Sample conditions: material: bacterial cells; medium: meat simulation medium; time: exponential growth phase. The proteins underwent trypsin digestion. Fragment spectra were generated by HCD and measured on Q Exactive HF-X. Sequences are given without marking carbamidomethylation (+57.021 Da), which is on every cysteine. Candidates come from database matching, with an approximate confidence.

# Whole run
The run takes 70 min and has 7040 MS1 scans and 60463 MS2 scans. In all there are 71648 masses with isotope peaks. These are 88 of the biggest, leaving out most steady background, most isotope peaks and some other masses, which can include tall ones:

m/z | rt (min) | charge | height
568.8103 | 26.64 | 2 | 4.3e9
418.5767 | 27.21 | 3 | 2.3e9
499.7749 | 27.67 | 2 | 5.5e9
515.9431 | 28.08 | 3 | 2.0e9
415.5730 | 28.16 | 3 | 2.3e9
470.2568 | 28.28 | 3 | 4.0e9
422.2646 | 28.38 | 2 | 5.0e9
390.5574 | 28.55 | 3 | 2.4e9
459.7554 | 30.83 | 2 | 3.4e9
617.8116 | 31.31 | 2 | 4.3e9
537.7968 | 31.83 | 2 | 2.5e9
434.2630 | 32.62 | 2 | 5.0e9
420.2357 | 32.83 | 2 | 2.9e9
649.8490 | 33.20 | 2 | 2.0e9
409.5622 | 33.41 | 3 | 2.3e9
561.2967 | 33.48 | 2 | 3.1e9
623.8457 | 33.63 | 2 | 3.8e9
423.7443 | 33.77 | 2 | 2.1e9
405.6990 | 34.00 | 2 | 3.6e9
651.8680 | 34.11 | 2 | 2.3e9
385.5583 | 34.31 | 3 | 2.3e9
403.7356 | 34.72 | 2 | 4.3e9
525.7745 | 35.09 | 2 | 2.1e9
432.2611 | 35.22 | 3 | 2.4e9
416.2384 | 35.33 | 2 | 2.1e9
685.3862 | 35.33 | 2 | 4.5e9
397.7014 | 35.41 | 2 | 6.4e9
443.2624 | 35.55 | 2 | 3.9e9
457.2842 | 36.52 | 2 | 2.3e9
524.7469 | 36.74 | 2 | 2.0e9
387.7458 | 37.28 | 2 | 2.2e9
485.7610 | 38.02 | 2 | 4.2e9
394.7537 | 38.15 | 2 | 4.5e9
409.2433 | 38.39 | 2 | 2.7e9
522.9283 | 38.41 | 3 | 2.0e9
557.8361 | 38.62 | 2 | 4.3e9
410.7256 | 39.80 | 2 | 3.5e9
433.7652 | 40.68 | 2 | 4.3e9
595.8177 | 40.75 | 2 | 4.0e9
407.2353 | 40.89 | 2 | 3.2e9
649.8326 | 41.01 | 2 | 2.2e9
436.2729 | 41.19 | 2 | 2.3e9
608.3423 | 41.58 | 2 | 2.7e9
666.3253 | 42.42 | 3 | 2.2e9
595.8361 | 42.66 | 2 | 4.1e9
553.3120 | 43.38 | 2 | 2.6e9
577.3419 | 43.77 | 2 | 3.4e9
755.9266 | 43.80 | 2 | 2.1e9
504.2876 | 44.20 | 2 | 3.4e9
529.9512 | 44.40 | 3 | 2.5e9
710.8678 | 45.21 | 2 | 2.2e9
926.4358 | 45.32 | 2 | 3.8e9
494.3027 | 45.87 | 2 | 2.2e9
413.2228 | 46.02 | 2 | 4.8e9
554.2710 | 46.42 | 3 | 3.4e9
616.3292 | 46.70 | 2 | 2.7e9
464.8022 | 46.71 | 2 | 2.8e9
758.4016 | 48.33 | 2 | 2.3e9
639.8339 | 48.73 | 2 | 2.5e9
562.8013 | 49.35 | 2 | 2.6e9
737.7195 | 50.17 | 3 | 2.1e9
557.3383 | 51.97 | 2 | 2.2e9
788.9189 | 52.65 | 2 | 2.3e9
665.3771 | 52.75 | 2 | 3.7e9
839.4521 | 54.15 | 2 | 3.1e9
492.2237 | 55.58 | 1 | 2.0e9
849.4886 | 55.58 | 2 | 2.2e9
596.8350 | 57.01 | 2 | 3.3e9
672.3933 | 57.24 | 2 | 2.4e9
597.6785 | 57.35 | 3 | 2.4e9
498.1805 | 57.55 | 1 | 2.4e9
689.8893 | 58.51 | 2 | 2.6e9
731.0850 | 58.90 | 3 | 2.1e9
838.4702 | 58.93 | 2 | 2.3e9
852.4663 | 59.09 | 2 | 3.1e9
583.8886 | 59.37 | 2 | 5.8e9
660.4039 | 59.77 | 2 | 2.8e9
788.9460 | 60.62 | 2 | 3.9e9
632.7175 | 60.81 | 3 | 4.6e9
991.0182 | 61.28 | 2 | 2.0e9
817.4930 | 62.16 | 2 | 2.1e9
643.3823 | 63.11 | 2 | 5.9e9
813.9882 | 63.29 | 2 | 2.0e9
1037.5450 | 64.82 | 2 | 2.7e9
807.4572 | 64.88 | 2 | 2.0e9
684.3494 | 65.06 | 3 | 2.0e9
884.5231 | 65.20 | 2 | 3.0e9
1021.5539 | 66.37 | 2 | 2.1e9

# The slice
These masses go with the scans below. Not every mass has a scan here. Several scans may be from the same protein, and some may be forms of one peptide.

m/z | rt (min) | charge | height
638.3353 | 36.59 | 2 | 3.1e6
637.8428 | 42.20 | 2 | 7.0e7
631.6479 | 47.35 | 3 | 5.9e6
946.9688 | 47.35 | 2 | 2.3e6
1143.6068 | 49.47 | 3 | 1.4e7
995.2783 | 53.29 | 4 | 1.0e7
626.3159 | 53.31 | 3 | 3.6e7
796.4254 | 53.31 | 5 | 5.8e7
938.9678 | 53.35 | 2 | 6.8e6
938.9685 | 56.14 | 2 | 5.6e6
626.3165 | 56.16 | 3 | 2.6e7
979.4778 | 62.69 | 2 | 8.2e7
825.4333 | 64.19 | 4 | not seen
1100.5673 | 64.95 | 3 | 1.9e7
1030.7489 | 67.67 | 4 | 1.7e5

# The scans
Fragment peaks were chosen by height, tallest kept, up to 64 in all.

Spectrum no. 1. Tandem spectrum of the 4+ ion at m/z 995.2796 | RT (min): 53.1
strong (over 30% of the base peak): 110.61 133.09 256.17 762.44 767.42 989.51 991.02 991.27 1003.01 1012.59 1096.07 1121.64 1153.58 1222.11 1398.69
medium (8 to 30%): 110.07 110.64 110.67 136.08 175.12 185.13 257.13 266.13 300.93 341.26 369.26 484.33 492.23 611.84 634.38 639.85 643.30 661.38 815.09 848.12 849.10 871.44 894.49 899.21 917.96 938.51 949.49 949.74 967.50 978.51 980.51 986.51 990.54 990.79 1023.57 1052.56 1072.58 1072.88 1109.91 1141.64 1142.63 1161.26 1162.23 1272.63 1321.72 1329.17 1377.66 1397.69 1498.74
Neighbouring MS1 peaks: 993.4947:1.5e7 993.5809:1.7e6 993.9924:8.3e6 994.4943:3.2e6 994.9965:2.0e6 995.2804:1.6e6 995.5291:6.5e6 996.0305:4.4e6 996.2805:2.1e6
Ions assigned: {"110.07": "imm. H", "136.08": "imm. Y", "175.12": "y(1)", "185.13": "b(2)", "256.17": "b(3)", "266.13": "internal-QH", "341.26": "a(4)", "369.26": "b(4)", "611.84": "b(11)^2", "634.38": "b(6)", "639.85": "y(11)^2", "661.38": "b(12)^2", "762.44": "b(7)", "767.42": "y(14)^2", "815.09": "y(23)^3", "894.49": "b(16)^2", "917.96": "y(17)^2", "967.50": "y(18)^2", "989.51": "b(28)^3", "990.79": "p-H2O^4", "991.02": "p-NH3^4", "991.27": "p-NH3^4 13C", "1003.01": "y(19)^2", "1012.59": "y(9)", "1052.56": "y(20)^2", "1072.58": "b(20)^2", "1072.88": "y(30)^3", "1096.07": "y(21)^2", "1141.64": "y(10)", "1153.58": "y(22)^2", "1161.26": "y(32)^3", "1222.11": "y(23)^2", "1272.63": "y(24)^2", "1329.17": "y(25)^2"}
Likeliest peptide: LAAIQHQPVTYVLTHDSVAVGEDGPTHEPVEQLASLR
How sure: 0.99
Protein: Transketolase (tkt, A0A1D2K664)

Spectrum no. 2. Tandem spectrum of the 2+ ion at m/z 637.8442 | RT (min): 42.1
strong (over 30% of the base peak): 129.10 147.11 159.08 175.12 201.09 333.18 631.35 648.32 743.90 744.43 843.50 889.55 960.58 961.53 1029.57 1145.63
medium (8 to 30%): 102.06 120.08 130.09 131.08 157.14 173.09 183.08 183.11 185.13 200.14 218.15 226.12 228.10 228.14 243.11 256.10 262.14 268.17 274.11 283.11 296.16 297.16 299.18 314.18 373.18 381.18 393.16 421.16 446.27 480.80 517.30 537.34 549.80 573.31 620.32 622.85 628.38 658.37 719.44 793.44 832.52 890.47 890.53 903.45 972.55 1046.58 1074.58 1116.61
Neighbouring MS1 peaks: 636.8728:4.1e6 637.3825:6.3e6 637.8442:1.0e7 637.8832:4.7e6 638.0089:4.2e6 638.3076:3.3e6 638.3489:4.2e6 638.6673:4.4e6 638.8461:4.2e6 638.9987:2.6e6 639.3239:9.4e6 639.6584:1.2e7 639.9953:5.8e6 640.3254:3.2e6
Ions assigned: {"102.06": "imm. E", "129.10": "y(1)-H2O", "130.09": "y(1)-NH3", "131.08": "a(2)", "147.11": "y(1)", "159.08": "b(2)", "228.10": "b(3)-H2O", "256.10": "internal-SGE-H2O", "262.14": "y(2)", "274.11": "internal-SGE", "299.18": "internal-INA", "333.18": "y(3)", "373.18": "internal-SGEV", "446.27": "y(4)", "517.30": "y(5)", "549.80": "y(11)-H2O^2", "631.35": "y(6)", "744.43": "y(7)", "843.50": "y(8)", "972.55": "y(9)", "1029.57": "y(10)", "1116.61": "y(11)"}
Likeliest peptide: ASSGEVINAIADK
How sure: 0.99
Protein: Transketolase (tkt, A0A1D2K664)
Another precursor seems to contribute: EAIAGLTETLKK, charge 2, m/z 637.38; its peaks: b(2) 201.09, b(3) 314.18, y(6) 719.44, y(8) 889.55, y(9) 960.58

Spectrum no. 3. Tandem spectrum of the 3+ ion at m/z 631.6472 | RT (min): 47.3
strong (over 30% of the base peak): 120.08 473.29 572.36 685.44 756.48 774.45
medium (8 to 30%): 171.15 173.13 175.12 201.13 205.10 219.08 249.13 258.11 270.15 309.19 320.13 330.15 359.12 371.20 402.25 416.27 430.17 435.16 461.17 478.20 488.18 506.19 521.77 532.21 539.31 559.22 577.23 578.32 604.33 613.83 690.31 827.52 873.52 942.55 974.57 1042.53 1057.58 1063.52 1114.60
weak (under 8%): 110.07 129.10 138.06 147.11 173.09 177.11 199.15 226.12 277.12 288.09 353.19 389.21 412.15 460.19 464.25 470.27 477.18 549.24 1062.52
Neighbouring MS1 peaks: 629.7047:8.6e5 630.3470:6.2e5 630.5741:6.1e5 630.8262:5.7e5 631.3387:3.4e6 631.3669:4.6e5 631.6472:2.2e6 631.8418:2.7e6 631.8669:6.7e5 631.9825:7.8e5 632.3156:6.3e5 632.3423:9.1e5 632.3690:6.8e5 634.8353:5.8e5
Ions assigned: {"110.07": "imm. H", "120.08": "imm. F", "175.12": "y(1)", "249.13": "a(2)", "277.12": "b(2)", "330.15": "b(3)-H2O", "402.25": "y(4)", "464.25": "y(9)^2", "477.18": "b(4)-H2O", "521.77": "y(10)^2", "539.31": "y(5)", "578.32": "y(11)^2", "613.83": "y(12)^2", "1042.53": "y(10)"}
Likeliest peptide: EFAM[+15.9949]ATALN[+0.9840]GMSLHGGLR
How sure: 0.90
Protein: Transketolase (tkt, A0A1D2K664)

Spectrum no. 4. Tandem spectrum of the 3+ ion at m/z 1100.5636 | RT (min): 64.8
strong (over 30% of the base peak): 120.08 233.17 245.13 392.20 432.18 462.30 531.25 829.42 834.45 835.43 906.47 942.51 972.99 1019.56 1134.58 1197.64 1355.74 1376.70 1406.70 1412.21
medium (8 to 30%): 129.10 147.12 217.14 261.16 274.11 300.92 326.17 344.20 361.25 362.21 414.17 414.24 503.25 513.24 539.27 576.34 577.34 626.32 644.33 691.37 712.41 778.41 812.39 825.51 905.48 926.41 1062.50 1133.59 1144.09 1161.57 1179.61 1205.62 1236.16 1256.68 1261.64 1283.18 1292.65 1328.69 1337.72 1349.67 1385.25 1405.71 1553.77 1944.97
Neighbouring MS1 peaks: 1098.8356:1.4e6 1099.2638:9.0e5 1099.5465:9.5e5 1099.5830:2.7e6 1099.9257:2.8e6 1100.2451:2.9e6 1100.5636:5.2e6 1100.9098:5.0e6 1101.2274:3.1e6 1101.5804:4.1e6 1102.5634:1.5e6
Ions assigned: {"120.08": "imm. F", "129.10": "y(1)-H2O", "147.12": "y(1)", "217.14": "internal-PF-CO", "245.13": "internal-PF", "274.11": "internal-SGE", "344.20": "internal-VPF", "361.25": "y(3)", "392.20": "internal-PFF", "414.17": "b(5)-H2O", "414.24": "internal-ADKV", "432.18": "b(5)", "462.30": "y(4)", "503.25": "a(6)", "513.24": "b(6)-H2O", "531.25": "b(6)", "539.27": "internal-PFFF", "576.34": "y(5)", "626.32": "b(7)-H2O", "644.33": "b(7)", "691.37": "y(6)", "778.41": "y(7)", "812.39": "b(9)-NH3", "829.42": "b(9)", "835.43": "y(8)", "906.47": "y(9)", "942.51": "b(10)", "972.99": "y(19)^2", "1019.56": "y(10)", "1134.58": "y(11)", "1144.09": "y(22)^2", "1179.61": "y(23)^2", "1205.62": "y(12)", "1236.16": "y(24)^2", "1256.68": "b(13)", "1261.64": "b(26)^2", "1292.65": "y(13)", "1328.69": "y(26)^2", "1337.72": "b(14)-H2O", "1349.67": "y(14)", "1355.74": "b(14)", "1385.25": "y(27)^2", "1406.70": "y(15)", "1553.77": "y(16)", "1944.97": "y(19)"}
Likeliest peptide: ASSGEVINAIADKVPFFFGGSADLAGSN[+0.9840]NTTIK
How sure: 0.60
Lower-ranked matches: ASSGEVINAIADKVPFFFGGSADLAGSNN[+0.9840]TTIK (confidence 0.40)
Protein: Transketolase (tkt, A0A1D2K664)

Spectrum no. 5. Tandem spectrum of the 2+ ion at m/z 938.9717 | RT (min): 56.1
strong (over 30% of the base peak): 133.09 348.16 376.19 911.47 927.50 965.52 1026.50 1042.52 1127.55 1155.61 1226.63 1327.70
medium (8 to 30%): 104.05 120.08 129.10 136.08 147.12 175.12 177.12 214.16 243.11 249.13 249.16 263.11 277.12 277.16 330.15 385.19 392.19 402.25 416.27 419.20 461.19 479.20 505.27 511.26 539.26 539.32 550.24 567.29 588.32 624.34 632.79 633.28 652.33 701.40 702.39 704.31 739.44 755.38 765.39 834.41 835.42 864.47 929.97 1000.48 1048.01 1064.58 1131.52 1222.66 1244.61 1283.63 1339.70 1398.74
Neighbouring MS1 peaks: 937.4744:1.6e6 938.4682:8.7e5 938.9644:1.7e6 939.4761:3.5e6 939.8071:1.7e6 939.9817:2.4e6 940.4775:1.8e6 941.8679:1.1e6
Relative to scan 3, the neutral mass is about 15.99 Da lighter. Recurring here: scan 3's b(2), y(1), y(4) and y(10).
Ions assigned: {"104.05": "imm. M", "120.08": "imm. F", "175.12": "y(1)", "249.13": "a(2)", "277.12": "b(2)", "330.15": "b(3)-H2O", "348.16": "b(3)", "402.25": "y(4)", "461.19": "b(4)-H2O", "479.20": "b(4)", "550.24": "b(5)", "633.28": "b(6)-H2O", "704.31": "b(7)-H2O", "765.39": "y(15)^2", "835.42": "b(8)", "927.50": "y(9)", "929.97": "p-H2O^2", "1042.52": "y(10)", "1155.61": "y(11)", "1327.70": "y(13)", "1398.74": "y(14)"}
Likeliest peptide: EFAMATALN[+0.9840]GMSLHGGLR
How sure: 0.99
Protein: Transketolase (tkt, A0A1D2K664)

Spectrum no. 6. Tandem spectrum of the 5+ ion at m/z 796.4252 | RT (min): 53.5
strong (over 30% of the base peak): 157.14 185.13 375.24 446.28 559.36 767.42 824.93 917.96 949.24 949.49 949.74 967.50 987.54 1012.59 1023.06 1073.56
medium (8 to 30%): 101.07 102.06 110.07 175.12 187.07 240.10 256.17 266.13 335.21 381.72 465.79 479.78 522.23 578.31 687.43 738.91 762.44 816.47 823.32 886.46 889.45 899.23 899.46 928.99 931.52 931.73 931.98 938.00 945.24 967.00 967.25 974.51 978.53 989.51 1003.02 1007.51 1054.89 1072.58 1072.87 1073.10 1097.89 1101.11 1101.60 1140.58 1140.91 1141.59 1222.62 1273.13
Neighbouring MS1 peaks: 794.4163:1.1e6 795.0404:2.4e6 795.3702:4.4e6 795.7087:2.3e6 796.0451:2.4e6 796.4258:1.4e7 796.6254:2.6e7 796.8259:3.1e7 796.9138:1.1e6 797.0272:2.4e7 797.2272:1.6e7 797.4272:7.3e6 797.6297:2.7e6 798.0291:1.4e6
The same neutral mass as scan 1, in a different charge state and at about the same time. The peaks in common include scan 1's b(7), b(28)^3, y(1), y(9), y(14)^2, y(17)^2, y(18)^2 and y(19)^2.
Ions assigned: {"101.07": "imm. Q", "102.06": "imm. E", "110.07": "imm. H", "157.14": "a(2)", "175.12": "y(1)", "185.13": "b(2)", "187.07": "internal-GE", "256.17": "b(3)", "266.13": "internal-QH", "335.21": "y(6)-H2O^2", "375.24": "y(3)", "381.72": "b(7)^2", "446.28": "y(4)", "479.78": "b(9)^2", "559.36": "y(5)", "687.43": "y(6)", "738.91": "y(13)^2", "762.44": "b(7)", "767.42": "y(14)^2", "816.47": "y(7)", "824.93": "y(15)^2", "886.46": "y(25)^3", "889.45": "y(16)^2", "917.96": "y(17)^2", "928.99": "b(17)-H2O^2", "938.00": "b(17)^2", "967.50": "y(18)^2", "978.53": "b(18)-H2O^2", "987.54": "b(18)^2", "989.51": "b(28)^3", "1003.02": "y(19)^2", "1007.51": "y(28)^3", "1012.59": "y(9)", "1023.06": "b(19)^2", "1054.89": "b(30)^3", "1097.89": "b(31)^3", "1101.11": "b(21)^2", "1140.58": "b(32)^3", "1140.91": "b(32)^3 13C"}
Likeliest peptide: LAAIQHQPVTYVLTHDSVAVGEDGPTHEPVEQLASLR
How sure: 0.99
Protein: Transketolase (tkt, A0A1D2K664)

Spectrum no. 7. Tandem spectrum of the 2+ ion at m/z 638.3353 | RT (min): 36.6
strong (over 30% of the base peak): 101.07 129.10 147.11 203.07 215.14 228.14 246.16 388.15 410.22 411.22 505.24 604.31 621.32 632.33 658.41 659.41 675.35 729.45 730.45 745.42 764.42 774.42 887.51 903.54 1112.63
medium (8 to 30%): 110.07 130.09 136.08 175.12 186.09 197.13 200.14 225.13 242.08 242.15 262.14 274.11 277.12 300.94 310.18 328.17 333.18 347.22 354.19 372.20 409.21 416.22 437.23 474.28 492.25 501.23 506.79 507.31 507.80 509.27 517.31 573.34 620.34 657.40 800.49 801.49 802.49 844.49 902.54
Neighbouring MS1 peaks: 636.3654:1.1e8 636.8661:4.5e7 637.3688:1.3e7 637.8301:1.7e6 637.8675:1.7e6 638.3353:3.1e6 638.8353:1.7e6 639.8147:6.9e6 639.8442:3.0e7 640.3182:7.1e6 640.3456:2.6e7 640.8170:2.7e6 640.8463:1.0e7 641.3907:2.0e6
Relative to scan 2, the neutral mass is about 0.98 Da heavier. Recurring here: scan 2's y(1), y(2), y(3) and y(5). Shifted by that mass: scan 2's y(6) to 632.33, y(7) to 745.42, y(8) to 844.49.
Ions assigned: {"129.10": "y(1)-H2O", "130.09": "y(1)-NH3", "147.11": "y(1)", "262.14": "y(2)", "333.18": "y(3)", "517.31": "y(5)", "632.33": "y(6)", "745.42": "y(7)", "844.49": "y(8)"}
Likeliest peptide: ASSGEVIN[+0.9840]AIADK
How sure: 0.90
Protein: Transketolase (tkt, A0A1D2K664)
Another precursor seems to contribute: DSGQIVAVGSDAR, charge 2, m/z 637.82; its peaks: y(1) 175.12, b(2) 203.07, y(2) 246.16, b(4) 388.15, b(5) 501.23, y(5) 505.24, y(6) 604.31, y(7) 675.35, y(8) 774.42, y(9) 887.51

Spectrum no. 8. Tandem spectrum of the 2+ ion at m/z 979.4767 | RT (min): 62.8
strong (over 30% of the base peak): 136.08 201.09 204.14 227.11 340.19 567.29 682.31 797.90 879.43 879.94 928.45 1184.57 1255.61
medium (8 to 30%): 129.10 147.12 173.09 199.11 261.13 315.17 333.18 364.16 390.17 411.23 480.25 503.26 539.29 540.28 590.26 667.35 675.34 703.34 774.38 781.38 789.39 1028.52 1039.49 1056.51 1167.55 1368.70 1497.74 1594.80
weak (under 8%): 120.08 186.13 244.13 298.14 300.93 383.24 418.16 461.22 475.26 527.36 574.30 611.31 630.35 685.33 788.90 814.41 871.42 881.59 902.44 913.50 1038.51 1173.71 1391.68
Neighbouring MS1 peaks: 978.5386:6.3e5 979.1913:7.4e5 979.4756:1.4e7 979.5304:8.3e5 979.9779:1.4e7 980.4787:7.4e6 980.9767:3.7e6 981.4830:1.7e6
Ions assigned: {"120.08": "imm. F", "129.10": "y(1)-H2O", "136.08": "imm. Y", "147.12": "y(1)", "173.09": "a(2)", "186.13": "y(2)-H2O", "199.11": "internal-PE-CO", "201.09": "b(2)", "204.14": "y(2)", "227.11": "internal-PE", "261.13": "internal-YP", "315.17": "y(3)-H2O", "333.18": "y(3)", "340.19": "internal-PEL", "364.16": "b(3)", "390.17": "internal-EYP", "411.23": "internal-PELA", "480.25": "y(4)", "503.26": "internal-YPEL", "539.29": "internal-PELAQ", "567.29": "y(5)", "590.26": "b(5)", "667.35": "internal-PELAQQ", "675.34": "a(6)", "682.31": "y(6)", "685.33": "b(6)-H2O", "703.34": "b(6)", "774.38": "b(7)", "781.38": "y(7)", "788.90": "y(14)-H2O^2", "789.39": "y(14)-NH3^2", "797.90": "y(14)^2", "879.43": "y(15)^2", "879.94": "y(15)^2 13C", "902.44": "b(8)", "928.45": "y(8)", "1038.51": "y(9)-H2O", "1039.49": "y(9)-NH3", "1056.51": "y(9)", "1167.55": "y(10)-NH3", "1184.57": "y(10)", "1255.61": "y(11)", "1368.70": "y(12)", "1391.68": "b(12)", "1497.74": "y(13)", "1594.80": "y(14)"}
Likeliest peptide: AEYPELAQQFVDSFEGK
How sure: 0.99
Protein: Transketolase (tkt, A0A1D2K664)

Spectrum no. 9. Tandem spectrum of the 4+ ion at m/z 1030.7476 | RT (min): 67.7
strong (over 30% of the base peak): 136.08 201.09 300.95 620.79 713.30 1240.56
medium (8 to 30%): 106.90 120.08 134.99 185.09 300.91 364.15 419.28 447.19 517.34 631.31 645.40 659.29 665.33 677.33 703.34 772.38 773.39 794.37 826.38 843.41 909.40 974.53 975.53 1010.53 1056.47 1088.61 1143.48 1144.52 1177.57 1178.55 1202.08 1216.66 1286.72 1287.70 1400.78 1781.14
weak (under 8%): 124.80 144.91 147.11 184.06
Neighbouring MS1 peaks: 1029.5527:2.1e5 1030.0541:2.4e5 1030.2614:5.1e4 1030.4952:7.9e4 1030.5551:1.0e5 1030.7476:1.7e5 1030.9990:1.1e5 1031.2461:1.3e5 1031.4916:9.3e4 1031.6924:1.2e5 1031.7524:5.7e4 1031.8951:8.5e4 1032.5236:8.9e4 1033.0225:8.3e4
Ions assigned: {"120.08": "imm. F", "136.08": "imm. Y", "201.09": "b(2)", "364.15": "b(3)", "447.19": "internal-PSFD", "620.79": "y(12)^2", "665.33": "y(7)", "677.33": "y(13)^2", "703.34": "b(6)", "794.37": "y(8)", "909.40": "y(9)", "1056.47": "y(10)", "1177.57": "b(10)", "1240.56": "y(12)"}
Likeliest peptide: AEYPELAQQFVDSFEGKLPAGWDADLPSFDEGSSTASR with an M+2 precursor
How sure: 0.85
Lower-ranked matches: none of these (confidence 0.15)
Protein: Transketolase (tkt, A0A1D2K664)

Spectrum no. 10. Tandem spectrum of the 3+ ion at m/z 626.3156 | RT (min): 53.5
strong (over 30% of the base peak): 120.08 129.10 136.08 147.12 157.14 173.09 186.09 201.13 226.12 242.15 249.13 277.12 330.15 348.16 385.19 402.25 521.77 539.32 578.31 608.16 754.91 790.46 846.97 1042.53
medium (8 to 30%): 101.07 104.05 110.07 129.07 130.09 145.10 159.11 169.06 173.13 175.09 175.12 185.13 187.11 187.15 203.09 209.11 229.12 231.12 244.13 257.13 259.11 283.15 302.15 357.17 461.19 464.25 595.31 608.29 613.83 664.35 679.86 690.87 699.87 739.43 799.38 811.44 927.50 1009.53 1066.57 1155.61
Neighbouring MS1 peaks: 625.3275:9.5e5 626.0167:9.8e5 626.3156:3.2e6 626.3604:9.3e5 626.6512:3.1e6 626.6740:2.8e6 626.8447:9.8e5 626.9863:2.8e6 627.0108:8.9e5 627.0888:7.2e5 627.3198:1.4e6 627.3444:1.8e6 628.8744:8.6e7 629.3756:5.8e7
The same neutral mass as scan 5, in a different charge state, but 3 min earlier. Shared peaks include scan 5's b(2), b(3), y(1), y(4), y(9), y(10) and y(11).
Ions assigned: {"104.05": "imm. M", "110.07": "imm. H", "120.08": "imm. F", "145.10": "internal-AT-CO", "157.14": "internal-AL-CO", "173.09": "internal-AT", "173.13": "internal-SL-CO", "175.09": "internal-AM-CO", "175.12": "y(1)", "185.13": "internal-AL", "201.13": "internal-SL", "203.09": "internal-AM", "226.12": "internal-ATA-H2O", "229.12": "internal-LN[+0.9840]", "244.13": "internal-ATA", "249.13": "a(2)", "259.11": "b(2)-H2O", "277.12": "b(2)", "330.15": "b(3)-H2O", "348.16": "b(3)", "402.25": "y(4)", "461.19": "b(4)-H2O", "464.25": "y(9)^2", "521.77": "y(10)^2", "539.32": "y(5)", "578.31": "y(11)^2", "613.83": "y(12)^2", "664.35": "y(13)^2", "690.87": "y(14)-H2O^2", "699.87": "y(14)^2", "739.43": "y(7)", "927.50": "y(9)", "1042.53": "y(10)", "1155.61": "y(11)"}
Likeliest peptide: EFAMATALN[+0.9840]GMSLHGGLR
How sure: 0.99
Protein: Transketolase (tkt, A0A1D2K664)

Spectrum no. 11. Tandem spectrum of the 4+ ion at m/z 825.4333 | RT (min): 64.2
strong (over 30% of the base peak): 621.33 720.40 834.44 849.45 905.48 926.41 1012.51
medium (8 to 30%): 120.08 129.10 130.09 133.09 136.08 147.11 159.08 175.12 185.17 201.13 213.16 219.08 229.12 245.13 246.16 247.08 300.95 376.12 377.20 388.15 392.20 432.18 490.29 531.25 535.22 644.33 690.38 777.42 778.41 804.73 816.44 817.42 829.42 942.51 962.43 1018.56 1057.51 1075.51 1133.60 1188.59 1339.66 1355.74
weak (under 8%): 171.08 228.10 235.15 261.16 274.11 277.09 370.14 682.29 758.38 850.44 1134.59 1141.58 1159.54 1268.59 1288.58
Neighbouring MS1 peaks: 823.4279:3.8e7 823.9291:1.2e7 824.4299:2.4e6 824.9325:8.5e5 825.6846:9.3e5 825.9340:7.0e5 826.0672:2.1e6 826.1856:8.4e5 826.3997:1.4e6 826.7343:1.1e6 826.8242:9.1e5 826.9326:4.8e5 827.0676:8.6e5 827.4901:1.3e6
Ions assigned: {"120.08": "imm. F", "129.10": "y(1)-H2O", "130.09": "y(1)-NH3", "147.11": "y(1)", "159.08": "b(2)", "185.17": "internal-VI-CO", "201.13": "internal-EV-CO", "213.16": "internal-VI", "228.10": "b(3)-H2O", "229.12": "internal-EV", "245.13": "internal-PF", "274.11": "internal-SGE", "432.18": "b(5)", "531.25": "b(6)", "644.33": "b(7)", "690.38": "y(6)", "758.38": "b(8)", "777.42": "y(7)", "816.44": "y(8)-H2O", "817.42": "y(8)-NH3", "829.42": "b(9)", "834.44": "y(8)", "905.48": "y(9)", "942.51": "b(10)", "1018.56": "y(10)", "1133.60": "y(11)", "1134.59": "y(22)-H2O^2", "1355.74": "b(14)"}
Likeliest peptide: ASSGEVINAIADKVPFFFGGSADLAGSNNTTIK
How sure: 0.90
Protein: Transketolase (tkt, A0A1D2K664)
Another precursor seems to contribute: DMELDKETLLEM[+15.9949]YEVMLMAR, charge 3, m/z 826.07; its peaks: y(1) 175.12, y(2) 246.16, b(2) 247.08, b(3) 376.12, y(3) 377.20, y(4) 490.29, y(5) 621.33, y(6) 720.40, y(7) 849.45, y(8) 1012.51, b(9) 1075.51, y(9) 1159.54, b(10) 1188.59

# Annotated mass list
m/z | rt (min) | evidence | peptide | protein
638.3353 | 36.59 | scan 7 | ASSGEVIN[+0.9840]AIADK | tkt
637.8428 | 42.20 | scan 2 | ASSGEVINAIADK | tkt
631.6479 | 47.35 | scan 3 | EFAM[+15.9949]ATALN[+0.9840]GMSLHGGLR | tkt
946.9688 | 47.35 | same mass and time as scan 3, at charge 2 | EFAM[+15.9949]ATALN[+0.9840]GMSLHGGLR | tkt
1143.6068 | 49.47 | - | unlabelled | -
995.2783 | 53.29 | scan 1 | LAAIQHQPVTYVLTHDSVAVGEDGPTHEPVEQLASLR | tkt
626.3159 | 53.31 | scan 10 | EFAMATALN[+0.9840]GMSLHGGLR | tkt
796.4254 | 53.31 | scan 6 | LAAIQHQPVTYVLTHDSVAVGEDGPTHEPVEQLASLR | tkt
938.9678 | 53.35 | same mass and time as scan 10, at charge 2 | EFAMATALN[+0.9840]GMSLHGGLR | tkt
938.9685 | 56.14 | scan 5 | EFAMATALN[+0.9840]GMSLHGGLR | tkt
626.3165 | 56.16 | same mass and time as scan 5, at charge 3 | EFAMATALN[+0.9840]GMSLHGGLR | tkt
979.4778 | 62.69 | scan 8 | AEYPELAQQFVDSFEGK | tkt
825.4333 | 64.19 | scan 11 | ASSGEVINAIADKVPFFFGGSADLAGSNNTTIK | tkt
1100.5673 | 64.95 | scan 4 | ASSGEVINAIADKVPFFFGGSADLAGSN[+0.9840]NTTIK (site uncertain) | tkt
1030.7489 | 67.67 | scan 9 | AEYPELAQQFVDSFEGKLPAGWDADLPSFDEGSSTASR with an M+2 precursor | tkt

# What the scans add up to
- Scans 1, 2, 3, 4, 5, 6, 7, 8, 9, 10 and 11: 6 peptides of Transketolase (tkt, A0A1D2K664). These scans cover residues 319-389, 410-427 and 446-482 of its 663 residues.